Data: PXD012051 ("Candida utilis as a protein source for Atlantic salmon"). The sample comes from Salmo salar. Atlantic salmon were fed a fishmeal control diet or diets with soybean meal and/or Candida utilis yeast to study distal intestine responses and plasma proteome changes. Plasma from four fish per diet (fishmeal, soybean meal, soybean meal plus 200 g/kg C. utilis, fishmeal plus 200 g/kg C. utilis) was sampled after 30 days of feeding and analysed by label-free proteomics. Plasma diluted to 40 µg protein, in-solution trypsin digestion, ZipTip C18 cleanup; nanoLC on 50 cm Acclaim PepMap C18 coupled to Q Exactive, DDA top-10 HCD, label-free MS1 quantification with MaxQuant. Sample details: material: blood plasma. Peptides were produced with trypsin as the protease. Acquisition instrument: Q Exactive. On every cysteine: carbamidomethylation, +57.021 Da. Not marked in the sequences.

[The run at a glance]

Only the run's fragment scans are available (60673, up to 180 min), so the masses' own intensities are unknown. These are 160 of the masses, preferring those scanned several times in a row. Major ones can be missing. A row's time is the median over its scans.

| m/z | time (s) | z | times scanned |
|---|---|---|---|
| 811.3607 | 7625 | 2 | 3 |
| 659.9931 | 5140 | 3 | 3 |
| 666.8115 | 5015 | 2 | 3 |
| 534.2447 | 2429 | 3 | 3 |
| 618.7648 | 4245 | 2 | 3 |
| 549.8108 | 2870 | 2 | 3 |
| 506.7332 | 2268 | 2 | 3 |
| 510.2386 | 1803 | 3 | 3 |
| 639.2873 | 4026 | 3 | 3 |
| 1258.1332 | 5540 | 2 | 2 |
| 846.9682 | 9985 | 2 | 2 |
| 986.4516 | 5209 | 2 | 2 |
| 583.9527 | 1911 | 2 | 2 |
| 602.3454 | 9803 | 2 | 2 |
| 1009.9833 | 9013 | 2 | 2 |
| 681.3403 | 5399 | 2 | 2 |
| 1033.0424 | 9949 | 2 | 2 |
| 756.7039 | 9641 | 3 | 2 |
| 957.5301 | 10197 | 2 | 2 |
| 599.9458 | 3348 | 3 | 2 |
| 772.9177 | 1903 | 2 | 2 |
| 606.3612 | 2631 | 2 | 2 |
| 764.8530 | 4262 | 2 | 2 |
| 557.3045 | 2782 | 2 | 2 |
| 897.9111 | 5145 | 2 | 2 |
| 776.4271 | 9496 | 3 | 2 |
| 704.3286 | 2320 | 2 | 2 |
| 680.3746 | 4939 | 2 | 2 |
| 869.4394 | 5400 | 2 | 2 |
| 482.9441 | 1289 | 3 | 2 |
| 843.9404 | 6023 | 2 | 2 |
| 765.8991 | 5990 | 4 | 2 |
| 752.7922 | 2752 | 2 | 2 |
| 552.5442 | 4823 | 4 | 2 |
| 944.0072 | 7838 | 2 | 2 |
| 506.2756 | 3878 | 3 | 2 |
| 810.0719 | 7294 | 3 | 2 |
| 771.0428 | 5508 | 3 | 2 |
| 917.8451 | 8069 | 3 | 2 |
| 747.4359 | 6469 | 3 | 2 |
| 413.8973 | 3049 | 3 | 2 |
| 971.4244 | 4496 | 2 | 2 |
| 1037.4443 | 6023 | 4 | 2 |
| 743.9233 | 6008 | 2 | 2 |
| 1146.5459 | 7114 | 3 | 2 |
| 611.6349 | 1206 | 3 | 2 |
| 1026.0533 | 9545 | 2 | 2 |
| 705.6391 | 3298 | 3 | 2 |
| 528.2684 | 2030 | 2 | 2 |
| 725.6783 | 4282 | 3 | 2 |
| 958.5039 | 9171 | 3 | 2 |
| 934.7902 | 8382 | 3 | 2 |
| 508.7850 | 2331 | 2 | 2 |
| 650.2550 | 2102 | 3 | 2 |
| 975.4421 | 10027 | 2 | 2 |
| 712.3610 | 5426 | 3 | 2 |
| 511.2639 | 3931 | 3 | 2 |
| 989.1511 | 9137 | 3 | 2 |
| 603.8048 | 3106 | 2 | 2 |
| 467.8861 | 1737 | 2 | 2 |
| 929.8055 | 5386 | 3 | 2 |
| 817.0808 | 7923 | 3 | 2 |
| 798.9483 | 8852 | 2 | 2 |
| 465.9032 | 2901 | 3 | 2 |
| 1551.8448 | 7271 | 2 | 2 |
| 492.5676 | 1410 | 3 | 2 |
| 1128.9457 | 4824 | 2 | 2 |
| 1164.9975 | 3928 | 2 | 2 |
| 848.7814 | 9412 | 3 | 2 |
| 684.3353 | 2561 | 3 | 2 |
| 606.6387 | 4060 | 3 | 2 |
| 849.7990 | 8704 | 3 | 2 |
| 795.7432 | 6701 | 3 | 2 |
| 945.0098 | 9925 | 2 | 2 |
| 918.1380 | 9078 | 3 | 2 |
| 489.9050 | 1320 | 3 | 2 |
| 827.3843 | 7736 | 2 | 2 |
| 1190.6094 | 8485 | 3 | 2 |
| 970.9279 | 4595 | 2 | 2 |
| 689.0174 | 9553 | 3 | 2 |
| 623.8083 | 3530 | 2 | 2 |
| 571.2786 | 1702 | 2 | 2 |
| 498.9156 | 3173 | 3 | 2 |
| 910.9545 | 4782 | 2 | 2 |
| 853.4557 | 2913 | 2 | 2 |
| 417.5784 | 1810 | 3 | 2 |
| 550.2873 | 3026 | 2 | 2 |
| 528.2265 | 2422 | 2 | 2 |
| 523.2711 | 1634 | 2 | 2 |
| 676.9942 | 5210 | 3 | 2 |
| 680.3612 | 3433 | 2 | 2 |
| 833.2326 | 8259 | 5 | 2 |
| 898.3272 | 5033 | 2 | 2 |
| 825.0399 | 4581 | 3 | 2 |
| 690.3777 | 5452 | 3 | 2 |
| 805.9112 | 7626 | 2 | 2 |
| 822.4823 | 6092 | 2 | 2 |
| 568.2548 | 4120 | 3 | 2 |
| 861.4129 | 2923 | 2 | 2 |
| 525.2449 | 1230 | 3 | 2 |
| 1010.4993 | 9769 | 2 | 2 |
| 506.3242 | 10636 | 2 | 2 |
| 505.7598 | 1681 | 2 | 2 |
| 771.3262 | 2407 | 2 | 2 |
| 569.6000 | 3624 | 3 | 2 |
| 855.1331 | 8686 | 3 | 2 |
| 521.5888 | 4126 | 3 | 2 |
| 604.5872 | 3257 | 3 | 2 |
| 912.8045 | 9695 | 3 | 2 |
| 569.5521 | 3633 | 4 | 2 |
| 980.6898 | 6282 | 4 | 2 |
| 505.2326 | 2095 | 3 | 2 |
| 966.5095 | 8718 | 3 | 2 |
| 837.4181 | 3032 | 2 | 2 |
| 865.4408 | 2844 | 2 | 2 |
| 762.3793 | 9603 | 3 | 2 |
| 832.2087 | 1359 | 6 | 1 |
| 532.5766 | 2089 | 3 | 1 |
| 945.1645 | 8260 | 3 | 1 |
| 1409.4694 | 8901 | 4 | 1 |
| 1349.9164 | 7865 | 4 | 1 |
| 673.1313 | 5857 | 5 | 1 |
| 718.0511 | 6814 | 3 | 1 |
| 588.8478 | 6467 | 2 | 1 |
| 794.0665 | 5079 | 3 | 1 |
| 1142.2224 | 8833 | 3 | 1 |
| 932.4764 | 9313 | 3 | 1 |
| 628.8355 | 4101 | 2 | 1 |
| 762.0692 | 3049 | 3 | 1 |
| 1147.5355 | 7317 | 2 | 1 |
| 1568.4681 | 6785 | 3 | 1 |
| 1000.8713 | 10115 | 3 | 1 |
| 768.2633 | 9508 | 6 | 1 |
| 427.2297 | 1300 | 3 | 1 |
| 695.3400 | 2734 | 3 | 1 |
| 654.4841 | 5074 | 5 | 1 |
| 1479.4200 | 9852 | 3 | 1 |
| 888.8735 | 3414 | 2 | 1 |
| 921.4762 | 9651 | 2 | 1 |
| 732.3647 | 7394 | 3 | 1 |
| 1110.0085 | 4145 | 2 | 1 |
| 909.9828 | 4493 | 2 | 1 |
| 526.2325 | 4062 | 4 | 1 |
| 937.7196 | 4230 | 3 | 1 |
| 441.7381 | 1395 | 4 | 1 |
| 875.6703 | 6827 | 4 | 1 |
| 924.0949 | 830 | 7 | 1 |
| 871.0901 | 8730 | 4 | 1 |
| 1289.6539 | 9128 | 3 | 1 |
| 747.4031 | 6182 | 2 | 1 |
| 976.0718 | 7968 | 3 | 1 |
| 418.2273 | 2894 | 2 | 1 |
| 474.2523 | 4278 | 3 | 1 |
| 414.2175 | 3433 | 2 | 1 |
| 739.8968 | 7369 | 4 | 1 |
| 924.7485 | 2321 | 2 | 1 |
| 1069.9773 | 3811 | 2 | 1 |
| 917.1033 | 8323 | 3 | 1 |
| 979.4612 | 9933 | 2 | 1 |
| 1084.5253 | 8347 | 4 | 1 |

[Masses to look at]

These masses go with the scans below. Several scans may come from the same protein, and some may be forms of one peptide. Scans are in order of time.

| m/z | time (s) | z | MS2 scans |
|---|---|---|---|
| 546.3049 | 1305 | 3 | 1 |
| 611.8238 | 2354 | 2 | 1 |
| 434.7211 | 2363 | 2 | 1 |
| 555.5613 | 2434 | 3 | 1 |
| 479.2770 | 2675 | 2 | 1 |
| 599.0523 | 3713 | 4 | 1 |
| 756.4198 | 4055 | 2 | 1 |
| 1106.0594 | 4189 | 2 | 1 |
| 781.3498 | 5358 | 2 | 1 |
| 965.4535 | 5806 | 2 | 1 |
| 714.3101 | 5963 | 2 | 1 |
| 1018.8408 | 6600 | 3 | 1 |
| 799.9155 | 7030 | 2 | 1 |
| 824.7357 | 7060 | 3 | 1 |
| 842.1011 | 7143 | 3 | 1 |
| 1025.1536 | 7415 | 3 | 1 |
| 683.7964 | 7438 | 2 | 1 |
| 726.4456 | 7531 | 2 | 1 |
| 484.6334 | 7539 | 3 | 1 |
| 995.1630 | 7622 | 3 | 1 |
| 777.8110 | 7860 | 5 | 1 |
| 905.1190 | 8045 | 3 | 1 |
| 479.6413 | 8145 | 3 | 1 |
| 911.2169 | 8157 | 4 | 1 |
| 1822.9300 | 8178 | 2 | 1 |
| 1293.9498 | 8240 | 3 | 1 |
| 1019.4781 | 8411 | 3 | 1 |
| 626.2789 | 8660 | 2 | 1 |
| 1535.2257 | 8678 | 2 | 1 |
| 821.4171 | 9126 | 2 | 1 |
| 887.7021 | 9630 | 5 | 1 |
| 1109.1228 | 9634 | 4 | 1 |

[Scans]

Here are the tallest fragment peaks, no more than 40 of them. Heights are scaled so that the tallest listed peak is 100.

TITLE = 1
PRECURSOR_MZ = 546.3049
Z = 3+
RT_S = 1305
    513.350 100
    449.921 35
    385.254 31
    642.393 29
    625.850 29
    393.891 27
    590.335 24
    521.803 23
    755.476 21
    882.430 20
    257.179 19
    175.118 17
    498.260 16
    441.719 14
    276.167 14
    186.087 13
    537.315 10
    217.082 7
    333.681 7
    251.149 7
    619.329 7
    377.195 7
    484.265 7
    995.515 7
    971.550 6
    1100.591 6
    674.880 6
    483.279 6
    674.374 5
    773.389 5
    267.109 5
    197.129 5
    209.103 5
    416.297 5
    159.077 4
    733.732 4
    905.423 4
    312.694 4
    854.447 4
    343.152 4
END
Candidate sequences:
#1 TGKLHESELEPIRK, probability 99%
Assignments:
* 416.297 = y_3
* 513.350 = y_4
* 257.179 = y_4++
* 642.393 = y_5
* 755.476 = y_6
* 971.550 = y_8
* 1100.591 = y_9
* 619.329 = y_10++
* 159.077 = b_2
* 537.315 = b_5
* 333.681 = b_6++
* 377.195 = b_7++
* 882.430 = b_8
* 441.719 = b_8++
* 995.515 = b_9
* 498.260 = b_9++
* 312.694 = y_5-H2O++
* 217.082 = int(ES)
* 251.149 = int(LH)
* 267.109 = int(HE)

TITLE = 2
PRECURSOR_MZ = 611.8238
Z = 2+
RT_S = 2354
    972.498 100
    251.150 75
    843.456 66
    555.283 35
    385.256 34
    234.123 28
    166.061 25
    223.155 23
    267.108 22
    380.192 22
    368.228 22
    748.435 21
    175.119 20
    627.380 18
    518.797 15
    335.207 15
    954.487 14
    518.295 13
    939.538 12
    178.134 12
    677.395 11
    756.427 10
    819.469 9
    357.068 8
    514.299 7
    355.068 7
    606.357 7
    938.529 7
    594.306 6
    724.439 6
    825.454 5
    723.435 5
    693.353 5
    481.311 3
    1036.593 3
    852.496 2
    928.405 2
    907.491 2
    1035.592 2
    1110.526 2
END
Candidate sequences:
#1 LHESELEPIR, probability 99%
Assignments:
* 175.119 = y_1
* 385.256 = y_3
* 514.299 = y_4
* 627.380 = y_5
* 756.427 = y_6
* 843.456 = y_7
* 972.498 = y_8
* 555.283 = y_9++
* 251.150 = b_2
* 380.192 = b_3
* 368.228 = y_3-NH3
* 954.487 = y_8-H2O
* 223.155 = a_2
* 267.108 = int(HE)

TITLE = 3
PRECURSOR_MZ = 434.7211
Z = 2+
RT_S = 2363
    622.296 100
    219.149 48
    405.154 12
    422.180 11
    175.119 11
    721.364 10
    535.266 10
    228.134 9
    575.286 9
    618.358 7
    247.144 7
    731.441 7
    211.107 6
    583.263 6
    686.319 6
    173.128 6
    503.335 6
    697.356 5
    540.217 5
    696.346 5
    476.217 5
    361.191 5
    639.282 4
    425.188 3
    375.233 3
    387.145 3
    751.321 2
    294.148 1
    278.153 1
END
Candidate sequences:
#1 FVSICSR, probability 99%
Assignments:
* 175.119 = y_1
* 422.180 = y_3
* 535.266 = y_4
* 622.296 = y_5
* 721.364 = y_6
* 247.144 = b_2
* 405.154 = y_3-NH3
* 219.149 = a_2

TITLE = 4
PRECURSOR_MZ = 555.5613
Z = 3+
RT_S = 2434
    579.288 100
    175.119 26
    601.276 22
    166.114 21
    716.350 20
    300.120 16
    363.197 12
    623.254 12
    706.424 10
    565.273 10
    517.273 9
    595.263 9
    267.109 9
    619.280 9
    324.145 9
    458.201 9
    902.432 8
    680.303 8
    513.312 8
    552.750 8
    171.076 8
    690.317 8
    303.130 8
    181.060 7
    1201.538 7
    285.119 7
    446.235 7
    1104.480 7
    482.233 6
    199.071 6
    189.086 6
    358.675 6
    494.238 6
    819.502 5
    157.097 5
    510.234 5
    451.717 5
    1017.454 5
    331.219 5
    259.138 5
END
Candidate sequences:
#1 ESSCPSDWHPYGSR, probability 99%
Assignments:
* 175.119 = y_1
* 482.233 = y_4
* 579.288 = y_5
* 716.350 = y_6
* 358.675 = y_6++
* 902.432 = y_7
* 451.717 = y_7++
* 1017.454 = y_8
* 1104.480 = y_9
* 552.750 = y_9++
* 1201.538 = y_10
* 601.276 = y_10++
* 199.071 = b_2-H2O
* 189.086 = a_2
* 300.120 = int(PSD)
* 324.145 = int(WH)
* 623.254 = int(PSDWH)

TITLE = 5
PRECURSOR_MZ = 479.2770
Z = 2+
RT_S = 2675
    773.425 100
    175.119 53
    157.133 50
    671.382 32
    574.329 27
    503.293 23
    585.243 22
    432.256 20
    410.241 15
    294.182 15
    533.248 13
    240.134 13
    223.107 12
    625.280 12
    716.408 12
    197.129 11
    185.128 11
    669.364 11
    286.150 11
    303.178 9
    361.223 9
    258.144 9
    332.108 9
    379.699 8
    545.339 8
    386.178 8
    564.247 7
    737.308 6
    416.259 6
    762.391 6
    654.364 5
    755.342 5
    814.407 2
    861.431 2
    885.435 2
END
Candidate sequences:
#1 ALGGNLASVR, probability 99%
Assignments:
* 175.119 = y_1
* 361.223 = y_3
* 432.256 = y_4
* 545.339 = y_5
* 716.408 = y_7
* 773.425 = y_8
* 185.128 = b_2
* 157.133 = a_2
* 240.134 = int(ASV-H2O)
* 258.144 = int(ASV)

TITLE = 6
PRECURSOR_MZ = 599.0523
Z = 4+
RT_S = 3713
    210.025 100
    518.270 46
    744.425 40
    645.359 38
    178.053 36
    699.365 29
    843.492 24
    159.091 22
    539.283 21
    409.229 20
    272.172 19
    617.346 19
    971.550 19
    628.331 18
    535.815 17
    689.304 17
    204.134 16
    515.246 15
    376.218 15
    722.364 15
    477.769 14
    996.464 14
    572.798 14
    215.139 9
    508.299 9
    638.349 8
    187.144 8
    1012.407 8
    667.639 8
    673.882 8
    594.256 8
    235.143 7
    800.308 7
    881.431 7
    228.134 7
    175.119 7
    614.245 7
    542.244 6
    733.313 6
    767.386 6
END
Candidate sequences:
#1 QTASEDGEQTLYVQVVHVHPR, probability 99%
Assignments:
* 175.119 = y_1
* 272.172 = y_2
* 409.229 = y_3
* 508.299 = y_4
* 645.359 = y_5
* 744.425 = y_6
* 843.492 = y_7
* 971.550 = y_8
* 535.815 = y_9++
* 617.346 = y_10++
* 673.882 = y_11++
* 628.331 = y_5-NH3
* 477.769 = y_8-NH3++
* 614.245 = b_6-H2O
* 800.308 = b_8-H2O

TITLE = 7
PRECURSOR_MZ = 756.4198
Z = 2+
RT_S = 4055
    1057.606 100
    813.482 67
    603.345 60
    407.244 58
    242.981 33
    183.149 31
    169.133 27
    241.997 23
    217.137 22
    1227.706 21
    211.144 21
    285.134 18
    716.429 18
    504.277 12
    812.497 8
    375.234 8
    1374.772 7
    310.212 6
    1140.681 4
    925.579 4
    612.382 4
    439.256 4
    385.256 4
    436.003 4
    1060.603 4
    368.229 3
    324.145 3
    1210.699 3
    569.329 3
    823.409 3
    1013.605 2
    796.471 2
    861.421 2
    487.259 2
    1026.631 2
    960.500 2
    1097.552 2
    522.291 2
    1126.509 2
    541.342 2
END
Candidate sequences:
#1 HFSNTITVAGVPIR, probability 90%
Assignments:
* 385.256 = y_3
* 541.342 = y_5
* 612.382 = y_6
* 812.497 = y_8
* 925.579 = y_9
* 1026.631 = y_10
* 1140.681 = y_11
* 1227.706 = y_12
* 1374.772 = y_13
* 285.134 = b_2
* 368.229 = y_3-NH3

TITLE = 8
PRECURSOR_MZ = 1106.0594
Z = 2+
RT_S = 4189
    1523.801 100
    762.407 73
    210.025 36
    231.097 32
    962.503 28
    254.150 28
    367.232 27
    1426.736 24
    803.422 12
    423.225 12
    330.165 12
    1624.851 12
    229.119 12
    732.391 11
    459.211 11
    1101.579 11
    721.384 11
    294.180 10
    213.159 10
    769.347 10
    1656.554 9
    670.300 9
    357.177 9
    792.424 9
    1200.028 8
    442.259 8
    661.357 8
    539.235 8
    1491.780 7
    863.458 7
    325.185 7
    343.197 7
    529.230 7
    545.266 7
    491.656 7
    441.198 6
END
Candidate sequences:
#1 TEVEQTPPVEAQVAAVQEGTK, probability 99%
Assignments:
* 661.357 = y_6
* 732.391 = y_7
* 803.422 = y_8
* 1101.579 = y_11
* 1426.736 = y_14
* 1523.801 = y_15
* 762.407 = y_15++
* 1624.851 = y_16
* 231.097 = b_2
* 330.165 = b_3
* 459.211 = b_4
* 441.198 = b_4-H2O
* 670.300 = b_6-H2O
* 229.119 = int(EV)
* 294.180 = int(PPV)
* 357.177 = int(VEQ)
* 423.225 = int(PPVE)

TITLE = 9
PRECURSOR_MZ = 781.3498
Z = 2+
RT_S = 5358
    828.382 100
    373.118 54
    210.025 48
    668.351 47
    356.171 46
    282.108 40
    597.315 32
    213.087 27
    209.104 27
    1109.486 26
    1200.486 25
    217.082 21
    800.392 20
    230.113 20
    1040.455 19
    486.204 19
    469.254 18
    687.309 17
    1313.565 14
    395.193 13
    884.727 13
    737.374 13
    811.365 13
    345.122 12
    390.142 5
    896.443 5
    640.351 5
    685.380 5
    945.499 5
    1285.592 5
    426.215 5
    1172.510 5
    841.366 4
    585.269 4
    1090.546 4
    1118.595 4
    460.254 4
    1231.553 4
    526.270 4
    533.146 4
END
Candidate sequences:
#1 AHFLQACPDCLVM, probability 99%
Assignments:
* 209.104 = b_2
* 356.171 = b_3
* 469.254 = b_4
* 597.315 = b_5
* 668.351 = b_6
* 828.382 = b_7
* 1040.455 = b_9
* 1200.486 = b_10
* 1313.565 = b_11
* 811.365 = b_7-NH3
* 640.351 = a_6
* 213.087 = int(PD)
* 373.118 = int(CPD)
* 460.254 = int(FLQA)
* 486.204 = int(PDCL)
* 533.146 = int(CPDC)
* 585.269 = int(PDCLV)

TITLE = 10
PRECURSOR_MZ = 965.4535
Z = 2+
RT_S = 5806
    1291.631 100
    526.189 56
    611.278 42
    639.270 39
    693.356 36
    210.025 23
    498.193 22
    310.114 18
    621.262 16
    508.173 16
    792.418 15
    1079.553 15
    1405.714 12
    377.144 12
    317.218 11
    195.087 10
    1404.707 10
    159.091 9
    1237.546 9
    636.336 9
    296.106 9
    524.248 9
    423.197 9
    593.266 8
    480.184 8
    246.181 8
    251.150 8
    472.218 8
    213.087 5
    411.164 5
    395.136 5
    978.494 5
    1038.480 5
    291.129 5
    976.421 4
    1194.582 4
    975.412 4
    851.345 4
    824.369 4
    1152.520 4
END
Candidate sequences:
#1 DTN(deam)GHLPDTWVGGFDAVK, probability 90%
Assignments:
* 246.181 = y_2
* 317.218 = y_3
* 636.336 = y_6
* 693.356 = y_7
* 792.418 = y_8
* 978.494 = y_9
* 1079.553 = y_10
* 1194.582 = y_11
* 1291.631 = y_12
* 1404.707 = y_13
* 526.189 = b_5
* 639.270 = b_6
* 851.345 = b_8
* 1237.546 = b_11
* 508.173 = b_5-H2O
* 621.262 = b_6-H2O
* 498.193 = a_5
* 611.278 = a_6
* 195.087 = int(GH)
* 213.087 = int(PD)
* 251.150 = int(HL)
* 310.114 = int(N(deam)GH)
* 377.144 = int(GGFD)
* 411.164 = int(TN(deam)GH)
* 423.197 = int(N(deam)GHL)
* 159.091 = immonium W
* 1405.714 = y_13 isotope

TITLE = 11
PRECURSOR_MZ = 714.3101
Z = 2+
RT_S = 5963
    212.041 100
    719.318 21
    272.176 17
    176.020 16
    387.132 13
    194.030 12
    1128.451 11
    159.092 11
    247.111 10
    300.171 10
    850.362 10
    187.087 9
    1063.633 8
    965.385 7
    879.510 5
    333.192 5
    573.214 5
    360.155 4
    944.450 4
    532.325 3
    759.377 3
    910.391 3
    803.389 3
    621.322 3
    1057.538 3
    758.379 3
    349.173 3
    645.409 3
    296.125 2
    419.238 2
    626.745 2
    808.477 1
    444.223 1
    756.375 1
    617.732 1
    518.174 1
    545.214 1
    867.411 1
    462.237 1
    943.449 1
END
Candidate sequences:
#1 LWYDMPCEWK, probability 99%
Assignments:
* 333.192 = y_2
* 462.237 = y_3
* 719.318 = y_5
* 850.362 = y_6
* 965.385 = y_7
* 1128.451 = y_8
* 300.171 = b_2
* 444.223 = y_3-H2O
* 272.176 = a_2
* 387.132 = int(PCE)
* 518.174 = int(MPCE)
* 573.214 = int(PCEW)
* 159.092 = immonium W

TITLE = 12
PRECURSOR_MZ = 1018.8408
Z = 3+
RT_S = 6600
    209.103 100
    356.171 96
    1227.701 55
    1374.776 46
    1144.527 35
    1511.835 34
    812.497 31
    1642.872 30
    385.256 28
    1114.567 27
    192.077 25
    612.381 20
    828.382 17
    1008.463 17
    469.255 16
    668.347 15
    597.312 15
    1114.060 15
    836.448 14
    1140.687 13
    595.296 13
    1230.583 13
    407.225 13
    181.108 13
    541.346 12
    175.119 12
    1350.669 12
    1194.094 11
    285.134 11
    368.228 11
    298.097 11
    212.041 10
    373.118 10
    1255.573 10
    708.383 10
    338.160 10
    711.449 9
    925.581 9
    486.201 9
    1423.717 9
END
Compared with scan 9, the neutral mass is about 1492.82 Da heavier. Recurring here: scan 9's b_2, b_3, b_4, b_5, b_6 and b_7.
Candidate sequences:
#1 AHFLQACPDCLVMHFSNTITVAGVPIR, probability 99%
Assignments:
* 175.119 = y_1
* 385.256 = y_3
* 541.346 = y_5
* 612.381 = y_6
* 711.449 = y_7
* 812.497 = y_8
* 925.581 = y_9
* 1140.687 = y_11
* 1227.701 = y_12
* 1374.776 = y_13
* 1511.835 = y_14
* 1642.872 = y_15
* 1114.060 = y_20++
* 1194.094 = y_21++
* 1423.717 = y_25++
* 209.103 = b_2
* 356.171 = b_3
* 469.255 = b_4
* 597.312 = b_5
* 668.347 = b_6
* 828.382 = b_7
* 368.228 = y_3-NH3
* 338.160 = b_3-H2O
* 181.108 = a_2
* 285.134 = int(HF)
* 373.118 = int(CPD)
* 486.201 = int(PDCL)
* 1114.567 = y_20++ isotope

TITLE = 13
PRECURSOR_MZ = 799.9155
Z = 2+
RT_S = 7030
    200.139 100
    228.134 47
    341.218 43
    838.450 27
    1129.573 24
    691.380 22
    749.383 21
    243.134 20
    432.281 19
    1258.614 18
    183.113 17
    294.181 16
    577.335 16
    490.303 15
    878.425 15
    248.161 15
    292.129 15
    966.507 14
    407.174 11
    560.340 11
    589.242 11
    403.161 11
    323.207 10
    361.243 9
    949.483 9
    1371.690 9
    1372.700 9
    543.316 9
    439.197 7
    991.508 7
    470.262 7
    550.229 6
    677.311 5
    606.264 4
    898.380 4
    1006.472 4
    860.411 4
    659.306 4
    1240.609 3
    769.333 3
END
Candidate sequences:
#1 NLLEYQFMQALTK, probability 99%
Assignments:
* 248.161 = y_2
* 361.243 = y_3
* 432.281 = y_4
* 560.340 = y_5
* 691.380 = y_6
* 838.450 = y_7
* 966.507 = y_8
* 1129.573 = y_9
* 1258.614 = y_10
* 1371.690 = y_11
* 228.134 = b_2
* 341.218 = b_3
* 470.262 = b_4
* 543.316 = y_5-NH3
* 949.483 = y_8-NH3
* 1240.609 = y_10-H2O
* 323.207 = b_3-H2O
* 200.139 = a_2
* 243.134 = int(LE)
* 292.129 = int(YQ)
* 407.174 = int(QFM)
* 439.197 = int(YQF)
* 1372.700 = y_11 isotope

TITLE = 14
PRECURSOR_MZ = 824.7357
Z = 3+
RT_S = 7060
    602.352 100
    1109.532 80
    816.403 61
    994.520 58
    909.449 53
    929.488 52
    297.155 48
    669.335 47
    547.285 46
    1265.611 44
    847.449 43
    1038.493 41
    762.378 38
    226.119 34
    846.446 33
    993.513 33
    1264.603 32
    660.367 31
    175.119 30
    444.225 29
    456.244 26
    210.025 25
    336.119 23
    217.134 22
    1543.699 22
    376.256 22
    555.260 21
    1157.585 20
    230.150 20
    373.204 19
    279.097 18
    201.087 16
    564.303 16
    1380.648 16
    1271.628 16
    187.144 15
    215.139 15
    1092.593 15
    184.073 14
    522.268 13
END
Candidate sequences:
#1 FPQPAQFIYDGVAEFCPETKK, probability 99%
Assignments:
* 376.256 = y_3
* 602.352 = y_5
* 762.378 = y_6
* 909.449 = y_7
* 1038.493 = y_8
* 1109.532 = y_9
* 1265.611 = y_11
* 1380.648 = y_12
* 1543.699 = y_13
* 669.335 = b_6
* 816.403 = b_7
* 929.488 = b_8
* 1264.603 = b_11
* 217.134 = a_2
* 201.087 = int(AE)
* 226.119 = int(PQ)
* 230.150 = int(TK)
* 279.097 = int(YD)
* 297.155 = int(QPA)
* 336.119 = int(YDG)
* 444.225 = int(PAQF)
* 456.244 = int(PETK)
* 522.268 = int(PQPAQ)

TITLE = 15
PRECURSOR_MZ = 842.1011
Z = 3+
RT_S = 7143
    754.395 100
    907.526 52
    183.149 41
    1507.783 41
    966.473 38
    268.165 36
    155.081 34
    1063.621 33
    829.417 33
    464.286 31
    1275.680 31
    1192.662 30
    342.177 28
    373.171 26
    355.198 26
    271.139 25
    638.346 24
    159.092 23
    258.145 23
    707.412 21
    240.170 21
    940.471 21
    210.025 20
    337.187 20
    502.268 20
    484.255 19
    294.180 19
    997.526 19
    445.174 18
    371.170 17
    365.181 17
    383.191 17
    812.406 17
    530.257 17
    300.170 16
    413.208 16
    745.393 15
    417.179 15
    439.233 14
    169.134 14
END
Candidate sequences:
#1 FDGPIISGLDPSMEGVSLKDGLFK with an M+2 precursor, probability 90%
Assignments:
* 294.180 = y_2
* 464.286 = y_4
* 707.412 = y_6
* 907.526 = y_8
* 1063.621 = y_10
* 1192.662 = y_11
* 1507.783 = y_14
* 754.395 = y_14++
* 940.471 = y_18++
* 417.179 = b_4
* 530.257 = b_5
* 745.393 = y_14-H2O++
* 502.268 = a_5
* 258.145 = int(ISG)
* 268.165 = int(GPI)
* 373.171 = int(SGLD)
* 383.191 = int(DGPI)
* 445.174 = int(PSME)

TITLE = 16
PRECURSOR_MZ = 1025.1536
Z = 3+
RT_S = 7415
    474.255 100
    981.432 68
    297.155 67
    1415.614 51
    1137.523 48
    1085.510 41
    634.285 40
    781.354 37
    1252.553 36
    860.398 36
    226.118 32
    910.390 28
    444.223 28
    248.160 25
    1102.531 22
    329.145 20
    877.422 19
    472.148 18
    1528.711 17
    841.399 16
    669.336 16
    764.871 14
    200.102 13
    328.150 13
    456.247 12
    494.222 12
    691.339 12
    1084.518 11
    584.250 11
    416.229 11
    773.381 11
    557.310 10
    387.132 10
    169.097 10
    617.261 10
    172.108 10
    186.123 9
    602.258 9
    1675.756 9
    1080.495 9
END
Candidate sequences:
#1 QAECLKFPQPAQFIYDGVAEFCPETK, probability 99%
Assignments:
* 248.160 = y_2
* 474.255 = y_4
* 634.285 = y_5
* 781.354 = y_6
* 910.390 = y_7
* 981.432 = y_8
* 1080.495 = y_9
* 1137.523 = y_10
* 1252.553 = y_11
* 1415.614 = y_12
* 1675.756 = y_14
* 200.102 = b_2
* 329.145 = b_3
* 602.258 = b_5
* 877.422 = b_7
* 1102.531 = b_9
* 773.381 = b_13++
* 456.247 = y_4-H2O
* 617.261 = y_5-NH3
* 472.148 = b_4-NH3
* 584.250 = b_5-H2O
* 860.398 = b_7-NH3
* 1084.518 = b_9-H2O
* 1085.510 = b_9-NH3
* 764.871 = b_13-NH3++
* 172.108 = a_2
* 169.097 = int(PA)
* 226.118 = int(PQ)
* 297.155 = int(QPA)
* 328.150 = int(PET)
* 387.132 = int(CPE)
* 444.223 = int(PAQF)
* 557.310 = int(PAQFI)
* 669.336 = int(PQPAQF)

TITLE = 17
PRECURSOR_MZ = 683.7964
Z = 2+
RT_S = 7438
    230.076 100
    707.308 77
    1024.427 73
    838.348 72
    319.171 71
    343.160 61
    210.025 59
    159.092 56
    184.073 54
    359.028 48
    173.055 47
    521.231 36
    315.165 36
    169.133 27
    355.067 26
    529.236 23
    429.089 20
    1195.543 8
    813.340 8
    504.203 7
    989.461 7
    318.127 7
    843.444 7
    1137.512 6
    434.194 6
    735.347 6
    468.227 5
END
Candidate sequences:
#1 (carb)-EGLWMWSDGSR, probability 90%
Assignments:
* 319.171 = y_3
* 434.194 = y_4
* 521.231 = y_5
* 707.308 = y_6
* 838.348 = y_7
* 1024.427 = y_8
* 1137.512 = y_9
* 173.055 = b_1
* 230.076 = b_2
* 343.160 = b_3
* 529.236 = b_4
* 504.203 = y_5-NH3
* 315.165 = a_3
* 318.127 = int(WM)
* 159.092 = immonium W

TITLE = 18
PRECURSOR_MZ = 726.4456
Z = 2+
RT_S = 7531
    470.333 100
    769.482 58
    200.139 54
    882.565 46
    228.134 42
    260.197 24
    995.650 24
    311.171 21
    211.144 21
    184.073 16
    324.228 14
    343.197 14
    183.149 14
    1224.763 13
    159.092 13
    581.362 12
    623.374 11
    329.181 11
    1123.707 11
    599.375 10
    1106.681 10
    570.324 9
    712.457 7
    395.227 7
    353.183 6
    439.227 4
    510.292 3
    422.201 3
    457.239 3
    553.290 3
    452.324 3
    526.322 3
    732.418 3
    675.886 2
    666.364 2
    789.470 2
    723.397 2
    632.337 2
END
Candidate sequences:
#1 NLTQLLGLEPLLK, probability 99%
Assignments:
* 260.197 = y_2
* 470.333 = y_4
* 599.375 = y_5
* 712.457 = y_6
* 769.482 = y_7
* 882.565 = y_8
* 995.650 = y_9
* 1123.707 = y_10
* 1224.763 = y_11
* 228.134 = b_2
* 329.181 = b_3
* 457.239 = b_4
* 570.324 = b_5
* 452.324 = y_4-H2O
* 581.362 = y_5-H2O
* 1106.681 = y_10-NH3
* 311.171 = b_3-H2O
* 439.227 = b_4-H2O
* 723.397 = b_7-NH3
* 200.139 = a_2
* 183.149 = int(PL-CO)
* 211.144 = int(PL)
* 324.228 = int(PLL)
* 343.197 = int(LTQ)

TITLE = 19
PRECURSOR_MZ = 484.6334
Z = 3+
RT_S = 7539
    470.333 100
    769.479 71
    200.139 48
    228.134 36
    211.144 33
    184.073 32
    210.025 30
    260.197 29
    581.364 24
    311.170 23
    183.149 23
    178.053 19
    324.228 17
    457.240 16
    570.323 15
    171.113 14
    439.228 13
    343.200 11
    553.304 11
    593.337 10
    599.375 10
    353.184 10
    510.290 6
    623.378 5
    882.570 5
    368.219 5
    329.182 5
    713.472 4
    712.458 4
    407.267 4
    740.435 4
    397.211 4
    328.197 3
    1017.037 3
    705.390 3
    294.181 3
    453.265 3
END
The same neutral mass as scan 18, at another charge and at about the same time. Shared peaks include that scan's b_4, b_5, y_2, y_4, y_5, y_6, y_7 and y_8.
Candidate sequences:
#1 NLTQLLGLEPLLK, probability 99%
Assignments:
* 260.197 = y_2
* 470.333 = y_4
* 599.375 = y_5
* 712.458 = y_6
* 769.479 = y_7
* 882.570 = y_8
* 228.134 = b_2
* 329.182 = b_3
* 457.240 = b_4
* 570.323 = b_5
* 740.435 = b_7
* 581.364 = y_5-H2O
* 311.170 = b_3-H2O
* 439.228 = b_4-H2O
* 200.139 = a_2
* 171.113 = int(LG)
* 183.149 = int(PL-CO)
* 211.144 = int(PL)
* 324.228 = int(PLL)
* 343.200 = int(LTQ)
* 397.211 = int(GLEP)

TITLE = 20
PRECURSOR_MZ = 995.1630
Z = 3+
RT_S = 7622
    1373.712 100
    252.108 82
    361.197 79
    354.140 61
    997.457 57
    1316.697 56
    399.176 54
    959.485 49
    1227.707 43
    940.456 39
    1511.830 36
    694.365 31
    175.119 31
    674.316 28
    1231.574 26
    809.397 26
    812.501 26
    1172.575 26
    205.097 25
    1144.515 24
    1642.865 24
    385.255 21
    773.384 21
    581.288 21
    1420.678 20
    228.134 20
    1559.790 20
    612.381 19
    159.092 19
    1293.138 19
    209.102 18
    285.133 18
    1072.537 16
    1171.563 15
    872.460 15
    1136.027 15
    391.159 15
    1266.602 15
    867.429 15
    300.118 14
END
Compared with scan 12, the neutral mass is about 71.03 Da lighter. The peaks in common include that scan's y_1, y_3, y_6, y_8, y_12, y_14 and y_15. Shifted by that mass: that scan's b_3 to 285.133 (b_2 here).
Candidate sequences:
#1 HFLQACPDCLVMHFSNTITVAGVPIR, probability 90%
Assignments:
* 175.119 = y_1
* 385.255 = y_3
* 612.381 = y_6
* 812.501 = y_8
* 1227.707 = y_12
* 1511.830 = y_14
* 1642.865 = y_15
* 285.133 = b_2

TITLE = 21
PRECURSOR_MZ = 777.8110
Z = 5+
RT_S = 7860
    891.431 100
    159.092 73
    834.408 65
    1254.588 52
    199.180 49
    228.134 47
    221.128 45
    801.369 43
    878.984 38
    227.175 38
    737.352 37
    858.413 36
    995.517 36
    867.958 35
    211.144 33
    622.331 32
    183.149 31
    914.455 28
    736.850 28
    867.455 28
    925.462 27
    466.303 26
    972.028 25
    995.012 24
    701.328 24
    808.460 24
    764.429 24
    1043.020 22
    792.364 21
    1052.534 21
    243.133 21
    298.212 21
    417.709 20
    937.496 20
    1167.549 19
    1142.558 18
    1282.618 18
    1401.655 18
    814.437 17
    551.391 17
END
Candidate sequences:
#1 LVKPLPADKFNTVFGEWILIEAFSDDEGYAEKLK with an M+2 precursor, probability 90%
Assignments:
* 808.460 = y_7
* 937.496 = y_8
* 1052.534 = y_9
* 1167.549 = y_10
* 1254.588 = y_11
* 1401.655 = y_12
* 701.328 = y_12++
* 736.850 = y_13++
* 801.369 = y_14++
* 914.455 = y_16++
* 925.462 = y_24+++
* 551.391 = b_5
* 878.984 = b_16++
* 972.028 = b_17++
* 792.364 = y_14-H2O++
* 211.144 = b_4-NH3++
* 159.092 = immonium W
* 737.352 = y_13++ isotope

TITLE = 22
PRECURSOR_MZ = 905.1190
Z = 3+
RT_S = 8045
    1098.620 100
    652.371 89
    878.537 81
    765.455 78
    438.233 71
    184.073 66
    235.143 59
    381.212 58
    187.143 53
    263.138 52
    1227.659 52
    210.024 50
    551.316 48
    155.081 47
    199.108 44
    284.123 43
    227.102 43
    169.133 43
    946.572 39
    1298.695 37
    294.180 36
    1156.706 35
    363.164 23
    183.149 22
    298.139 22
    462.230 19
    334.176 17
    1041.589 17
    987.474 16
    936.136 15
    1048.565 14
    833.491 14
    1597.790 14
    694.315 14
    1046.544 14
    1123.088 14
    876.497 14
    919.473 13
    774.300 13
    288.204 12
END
Candidate sequences:
#1 VYAQYSSFSVGPEAEGYLLTLGSFK, probability 99%
Assignments:
* 294.180 = y_2
* 381.212 = y_3
* 438.233 = y_4
* 551.316 = y_5
* 652.371 = y_6
* 765.455 = y_7
* 878.537 = y_8
* 1041.589 = y_9
* 1098.620 = y_10
* 1227.659 = y_11
* 1298.695 = y_12
* 263.138 = b_2
* 334.176 = b_3
* 462.230 = b_4
* 694.315 = b_6-H2O
* 235.143 = a_2
* 155.081 = int(GP)
* 199.108 = int(PE-CO)
* 227.102 = int(PE)
* 284.123 = int(GPE)
* 298.139 = int(PEA)
* 363.164 = int(YAQ)

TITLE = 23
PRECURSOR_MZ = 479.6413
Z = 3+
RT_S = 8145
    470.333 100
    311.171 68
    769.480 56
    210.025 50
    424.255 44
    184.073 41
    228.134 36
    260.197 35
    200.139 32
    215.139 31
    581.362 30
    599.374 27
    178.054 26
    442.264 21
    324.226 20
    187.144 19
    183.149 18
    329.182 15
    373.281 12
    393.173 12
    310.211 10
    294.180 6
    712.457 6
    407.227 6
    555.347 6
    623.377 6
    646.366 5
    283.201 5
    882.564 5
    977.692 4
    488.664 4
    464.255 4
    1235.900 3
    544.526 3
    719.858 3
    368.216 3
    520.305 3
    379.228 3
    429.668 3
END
Candidate sequences:
#1 NLTLLLGLEPLLK, probability 99%
Assignments:
* 260.197 = y_2
* 373.281 = y_3
* 187.144 = y_3++
* 470.333 = y_4
* 599.374 = y_5
* 712.457 = y_6
* 769.480 = y_7
* 882.564 = y_8
* 228.134 = b_2
* 329.182 = b_3
* 442.264 = b_4
* 555.347 = b_5
* 581.362 = y_5-H2O
* 311.171 = b_3-H2O
* 424.255 = b_4-H2O
* 200.139 = a_2
* 215.139 = int(LT)
* 324.226 = int(PLL)

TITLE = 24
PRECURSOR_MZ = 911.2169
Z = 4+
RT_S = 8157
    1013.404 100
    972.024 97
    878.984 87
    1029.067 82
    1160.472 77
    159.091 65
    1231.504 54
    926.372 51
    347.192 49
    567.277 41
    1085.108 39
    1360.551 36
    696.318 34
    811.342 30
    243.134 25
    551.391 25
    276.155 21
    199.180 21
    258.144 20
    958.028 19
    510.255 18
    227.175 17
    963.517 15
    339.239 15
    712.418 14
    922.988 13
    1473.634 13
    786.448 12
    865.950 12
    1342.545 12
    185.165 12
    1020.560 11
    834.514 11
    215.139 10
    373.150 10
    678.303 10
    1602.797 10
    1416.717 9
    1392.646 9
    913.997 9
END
Candidate sequences:
#1 LVKPLPADKFNTVFGEWILIEAFSDDEGYAEK, probability 99%
Assignments:
* 276.155 = y_2
* 347.192 = y_3
* 510.255 = y_4
* 567.277 = y_5
* 696.318 = y_6
* 811.342 = y_7
* 926.372 = y_8
* 1013.404 = y_9
* 1160.472 = y_10
* 1231.504 = y_11
* 1360.551 = y_12
* 1473.634 = y_13
* 551.391 = b_5
* 834.514 = b_8
* 712.418 = b_13++
* 878.984 = b_16++
* 972.024 = b_17++
* 1085.108 = b_19++
* 258.144 = y_2-H2O
* 678.303 = y_6-H2O
* 1342.545 = y_12-H2O
* 963.517 = b_17-NH3++
* 185.165 = a_2
* 199.180 = int(IL-CO)
* 215.139 = int(IE-CO)
* 227.175 = int(IL)
* 243.134 = int(IE)
* 339.239 = int(KPL)
* 373.150 = int(GEW)
* 159.091 = immonium W

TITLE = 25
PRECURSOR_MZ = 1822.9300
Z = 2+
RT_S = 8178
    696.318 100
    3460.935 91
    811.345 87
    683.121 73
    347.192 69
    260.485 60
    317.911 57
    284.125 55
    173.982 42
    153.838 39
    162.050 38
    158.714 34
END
Candidate sequences:
#1 LVKPLPADKFNTVFGEWILIEAFSDDEGYAEK with an M+3 precursor, probability 55%
Assignments:
* 347.192 = y_3
* 696.318 = y_6
* 811.345 = y_7
* 284.125 = int(PAD)

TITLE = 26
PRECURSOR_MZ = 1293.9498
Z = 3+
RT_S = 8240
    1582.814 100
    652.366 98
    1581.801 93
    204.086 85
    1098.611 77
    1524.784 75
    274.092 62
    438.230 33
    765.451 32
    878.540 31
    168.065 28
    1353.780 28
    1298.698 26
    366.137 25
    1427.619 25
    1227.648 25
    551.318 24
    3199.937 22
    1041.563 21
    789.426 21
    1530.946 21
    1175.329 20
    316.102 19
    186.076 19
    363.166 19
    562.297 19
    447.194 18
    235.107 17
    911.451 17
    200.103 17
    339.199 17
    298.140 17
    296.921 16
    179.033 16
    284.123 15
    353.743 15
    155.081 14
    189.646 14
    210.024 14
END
Candidate sequences:
#1 VDMEDFEGNKVYAQYSSFSVGPEAEGYLLTLGSFK with an M+2 precursor, probability 90%
Assignments:
* 438.230 = y_4
* 551.318 = y_5
* 652.366 = y_6
* 765.451 = y_7
* 878.540 = y_8
* 1098.611 = y_10
* 1227.648 = y_11
* 1298.698 = y_12
* 1524.784 = y_14
* 1581.801 = y_15
* 1427.619 = b_12
* 155.081 = int(GP)
* 200.103 = int(AQ)
* 235.107 = int(YA)
* 284.123 = int(GPE)
* 298.140 = int(PEA)
* 363.166 = int(YAQ)
* 1582.814 = y_15 isotope

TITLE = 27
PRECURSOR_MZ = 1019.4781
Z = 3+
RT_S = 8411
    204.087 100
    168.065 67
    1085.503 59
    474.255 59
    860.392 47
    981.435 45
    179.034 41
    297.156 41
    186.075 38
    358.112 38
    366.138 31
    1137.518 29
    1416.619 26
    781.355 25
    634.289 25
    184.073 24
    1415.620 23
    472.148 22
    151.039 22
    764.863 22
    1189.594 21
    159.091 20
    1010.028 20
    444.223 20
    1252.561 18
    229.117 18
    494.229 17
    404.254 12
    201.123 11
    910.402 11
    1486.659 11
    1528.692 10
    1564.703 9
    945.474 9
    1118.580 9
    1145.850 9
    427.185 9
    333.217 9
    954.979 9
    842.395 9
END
Compared with scan 16, the neutral mass is about 17.03 Da lighter. Recurring here: scan 16's y_4, y_5, y_6, y_7, y_8, y_10, y_11 and y_12. Shifted by that mass, divided by the ion's charge: scan 16's b_7 to 860.392, b_9 to 1085.503, b_13++ to 764.863.
Candidate sequences:
#1 (pyro)-QAECLKFPQPAQFIYDGVAEFCPETK, probability 90%
Assignments:
* 474.255 = y_4
* 634.289 = y_5
* 781.355 = y_6
* 910.402 = y_7
* 981.435 = y_8
* 1137.518 = y_10
* 1252.561 = y_11
* 1415.620 = y_12
* 1528.692 = y_13
* 472.148 = b_4
* 860.392 = b_7
* 1085.503 = b_9
* 764.863 = b_13++
* 229.117 = y_4-NH3++
* 842.395 = b_7-H2O
* 297.156 = int(QPA)
* 444.223 = int(PAQF)
* 1416.619 = y_12 isotope

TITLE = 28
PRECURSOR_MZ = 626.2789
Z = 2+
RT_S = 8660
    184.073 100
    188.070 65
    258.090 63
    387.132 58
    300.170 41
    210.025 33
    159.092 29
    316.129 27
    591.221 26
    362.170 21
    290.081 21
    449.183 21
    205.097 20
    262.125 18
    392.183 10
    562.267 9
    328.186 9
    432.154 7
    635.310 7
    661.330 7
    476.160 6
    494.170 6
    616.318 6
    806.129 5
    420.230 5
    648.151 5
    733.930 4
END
Candidate sequences:
#1 LWFDVPCEW, probability 99%
Assignments:
* 205.097 = y_1
* 494.170 = y_3
* 591.221 = y_4
* 300.170 = b_2
* 562.267 = b_4
* 661.330 = b_5
* 316.129 = y_2-H2O
* 476.160 = y_3-H2O
* 362.170 = int(FDV)
* 387.132 = int(PCE)
* 449.183 = int(WFD)
* 159.092 = immonium W

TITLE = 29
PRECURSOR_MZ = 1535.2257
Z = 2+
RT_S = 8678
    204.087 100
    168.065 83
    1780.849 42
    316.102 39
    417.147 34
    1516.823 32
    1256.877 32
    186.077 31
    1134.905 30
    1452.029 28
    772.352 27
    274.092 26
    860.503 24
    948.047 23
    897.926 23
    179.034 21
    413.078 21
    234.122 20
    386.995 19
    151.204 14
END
Candidate sequences: none found

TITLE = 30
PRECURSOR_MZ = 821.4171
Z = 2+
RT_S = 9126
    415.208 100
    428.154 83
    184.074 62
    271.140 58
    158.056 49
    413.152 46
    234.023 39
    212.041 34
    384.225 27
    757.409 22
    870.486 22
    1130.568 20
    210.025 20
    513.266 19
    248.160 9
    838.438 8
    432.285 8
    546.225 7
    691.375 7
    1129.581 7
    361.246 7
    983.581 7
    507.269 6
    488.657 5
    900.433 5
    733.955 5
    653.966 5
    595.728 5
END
Compared with scan 13, the neutral mass is about 43.00 Da heavier. Shared peaks include scan 13's y_2, y_3, y_4, y_6, y_7 and y_9. Moved by the same mass: that scan's b_2 to 271.140, b_3 to 384.225, b_4 to 513.266.
Candidate sequences:
#1 (carb)-NLLEYQFMQALTK, probability 90%
Assignments:
* 248.160 = y_2
* 361.246 = y_3
* 432.285 = y_4
* 691.375 = y_6
* 838.438 = y_7
* 1129.581 = y_9
* 158.056 = b_1
* 271.140 = b_2
* 384.225 = b_3
* 513.266 = b_4

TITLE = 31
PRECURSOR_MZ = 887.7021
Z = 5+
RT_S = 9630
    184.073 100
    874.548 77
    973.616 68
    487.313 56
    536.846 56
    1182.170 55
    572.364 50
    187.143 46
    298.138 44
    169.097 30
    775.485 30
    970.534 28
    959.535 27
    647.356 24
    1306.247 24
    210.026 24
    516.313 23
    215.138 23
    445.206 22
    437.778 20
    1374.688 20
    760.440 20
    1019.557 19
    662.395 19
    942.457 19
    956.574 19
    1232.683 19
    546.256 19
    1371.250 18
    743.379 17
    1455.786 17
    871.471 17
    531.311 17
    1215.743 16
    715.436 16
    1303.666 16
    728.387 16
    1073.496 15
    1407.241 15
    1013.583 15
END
Candidate sequences:
#1 ILAHNLIVVVAAYFPAEFTPEIHLSVDKFLQQLALALAEK with an M+2 precursor, probability 90%
Assignments:
* 531.311 = y_5
* 715.436 = y_7
* 956.574 = y_9
* 1182.170 = y_21++
* 1232.683 = y_22++
* 662.395 = b_6
* 775.485 = b_7
* 874.548 = b_8
* 437.778 = b_8++
* 973.616 = b_9
* 487.313 = b_9++
* 536.846 = b_10++
* 572.364 = b_11++
* 169.097 = int(PA)
* 298.138 = int(PAE)
* 445.206 = int(FPAE)
* 546.256 = int(PAEFT)

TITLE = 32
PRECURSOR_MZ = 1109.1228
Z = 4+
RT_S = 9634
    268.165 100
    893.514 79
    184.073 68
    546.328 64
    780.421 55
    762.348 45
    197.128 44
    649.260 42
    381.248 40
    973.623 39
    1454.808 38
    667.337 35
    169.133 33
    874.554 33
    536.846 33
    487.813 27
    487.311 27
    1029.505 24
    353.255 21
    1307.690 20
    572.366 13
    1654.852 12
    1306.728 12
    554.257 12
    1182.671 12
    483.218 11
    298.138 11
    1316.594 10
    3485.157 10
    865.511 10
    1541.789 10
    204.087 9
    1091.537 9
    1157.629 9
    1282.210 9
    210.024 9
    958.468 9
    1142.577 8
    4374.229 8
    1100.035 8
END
Candidate sequences:
#1 ILAHNLIVVVAAYFPAEFTPEIHLSVDKFLQQLALALAEK with an M+1 precursor, probability 55%
Assignments:
* 1454.808 = y_26++
* 874.554 = b_8
* 973.623 = b_9
* 487.311 = b_9++
* 536.846 = b_10++
* 572.366 = b_11++
* 487.813 = b_9++ isotope

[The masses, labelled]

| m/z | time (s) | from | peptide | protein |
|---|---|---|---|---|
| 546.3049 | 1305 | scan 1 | TGKLHESELEPIRK | Saxitoxin and tetrodotoxin-binding protein 1 (A0A1S3SU51) |
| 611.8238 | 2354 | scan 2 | LHESELEPIR | Saxitoxin and tetrodotoxin-binding protein 1 (A0A1S3SU51) |
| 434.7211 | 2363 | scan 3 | FVSICSR | Ladderlectin (A0ABM3EDF1) |
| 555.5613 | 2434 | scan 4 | ESSCPSDWHPYGSR | a variant or close relative of Ladderlectin (A0ABM3EDF1) |
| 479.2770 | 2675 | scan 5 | ALGGNLASVR | Ladderlectin (A0ABM3EDF1) |
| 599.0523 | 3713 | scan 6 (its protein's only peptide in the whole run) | QTASEDGEQTLYVQVVHVHPR | proza (rests on one peptide) |
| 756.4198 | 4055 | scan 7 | HFSNTITVAGVPIR | Saxitoxin and tetrodotoxin-binding protein 1 (A0A1S3SU51) |
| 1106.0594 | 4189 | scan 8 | TEVEQTPPVEAQVAAVQEGTK | Ladderlectin (A0ABM3EDF1) |
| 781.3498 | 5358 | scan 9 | AHFLQACPDCLVM | Saxitoxin and tetrodotoxin-binding protein 1 (A0A1S3SU51) |
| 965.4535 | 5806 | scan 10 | DTN(deam)GHLPDTWVGGFDAVK | Ladderlectin (A0ABM3EDF1) |
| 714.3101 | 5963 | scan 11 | LWYDMPCEWK | a variant or close relative of Ladderlectin (A0ABM3EDF1) |
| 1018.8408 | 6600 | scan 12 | AHFLQACPDCLVMHFSNTITVAGVPIR | Saxitoxin and tetrodotoxin-binding protein 1 (A0A1S3SU51) |
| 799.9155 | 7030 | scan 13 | NLLEYQFMQALTK | Ladderlectin (A0ABM3EDF1) |
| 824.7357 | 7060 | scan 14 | FPQPAQFIYDGVAEFCPETKK | Saxitoxin and tetrodotoxin-binding protein 1 (A0A1S3SU51) |
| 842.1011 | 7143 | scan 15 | FDGPIISGLDPSMEGVSLKDGLFK with an M+2 precursor | C1QB |
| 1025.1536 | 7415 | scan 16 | QAECLKFPQPAQFIYDGVAEFCPETK | Saxitoxin and tetrodotoxin-binding protein 1 (A0A1S3SU51) |
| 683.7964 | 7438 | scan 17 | (carb)-EGLWMWSDGSR | Ladderlectin (A0ABM3EDF1) |
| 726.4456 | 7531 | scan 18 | NLTQLLGLEPLLK | a variant or close relative of Ladderlectin (A0ABM3EDF1) |
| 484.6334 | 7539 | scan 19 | NLTQLLGLEPLLK | a variant or close relative of Ladderlectin (A0ABM3EDF1) |
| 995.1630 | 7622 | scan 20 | HFLQACPDCLVMHFSNTITVAGVPIR | Saxitoxin and tetrodotoxin-binding protein 1 (A0A1S3SU51) |
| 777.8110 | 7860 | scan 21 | LVKPLPADKFNTVFGEWILIEAFSDDEGYAEKLK with an M+2 precursor | Saxitoxin and tetrodotoxin-binding protein 1 (A0A1S3SU51) |
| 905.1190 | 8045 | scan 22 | VYAQYSSFSVGPEAEGYLLTLGSFK | Microfibril-associated glycoprotein 4-like isoform X1 (A0A1S3QCJ5) |
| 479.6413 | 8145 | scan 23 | NLTLLLGLEPLLK | Ladderlectin (A0ABM3EDF1) |
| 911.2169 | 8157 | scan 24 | LVKPLPADKFNTVFGEWILIEAFSDDEGYAEK | Saxitoxin and tetrodotoxin-binding protein 1 (A0A1S3SU51) |
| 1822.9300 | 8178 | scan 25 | LVKPLPADKFNTVFGEWILIEAFSDDEGYAEK with an M+3 precursor (uncertain) | Saxitoxin and tetrodotoxin-binding protein 1 (A0A1S3SU51), if the peptide is right |
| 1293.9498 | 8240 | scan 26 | VDMEDFEGNKVYAQYSSFSVGPEAEGYLLTLGSFK with an M+2 precursor | Microfibril-associated glycoprotein 4-like isoform X1 (A0A1S3QCJ5) |
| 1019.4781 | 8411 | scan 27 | (pyro)-QAECLKFPQPAQFIYDGVAEFCPETK | Saxitoxin and tetrodotoxin-binding protein 1 (A0A1S3SU51) |
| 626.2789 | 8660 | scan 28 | LWFDVPCEW | Ladderlectin (A0ABM3EDF1) |
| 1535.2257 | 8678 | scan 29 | unknown | - |
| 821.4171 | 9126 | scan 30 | (carb)-NLLEYQFMQALTK | Ladderlectin (A0ABM3EDF1) |
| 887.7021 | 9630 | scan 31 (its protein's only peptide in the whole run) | ILAHNLIVVVAAYFPAEFTPEIHLSVDKFLQQLALALAEK with an M+2 precursor | HBA4 (or a close relative) (rests on one peptide) |
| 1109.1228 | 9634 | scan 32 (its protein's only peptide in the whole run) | ILAHNLIVVVAAYFPAEFTPEIHLSVDKFLQQLALALAEK with an M+1 precursor (uncertain) | HBA4 (or a close relative), if the peptide is right (rests on one peptide) |

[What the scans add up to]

- Scans 1, 2, 7, 9, 12, 14, 16, 20, 21, 24 and 27: 10 peptides of Saxitoxin and tetrodotoxin-binding protein 1 (LOC106611802, A0A1S3SU51). These scans cover residues 37-70, 126-152 and 163-203 of its 207 residues. Scan 25 may belong here too.
- Scans 3, 4, 5, 8, 10, 11, 13, 17, 18, 19, 23, 28 and 30: 11 peptides of Ladderlectin (LOC106590962, A0ABM3EDF1) or of its close relatives.
- Scans 22 and 26: 2 peptides of Microfibril-associated glycoprotein 4-like isoform X1 (LOC106591053, A0A1S3QCJ5). These scans cover residues 115-149 of its 236 residues.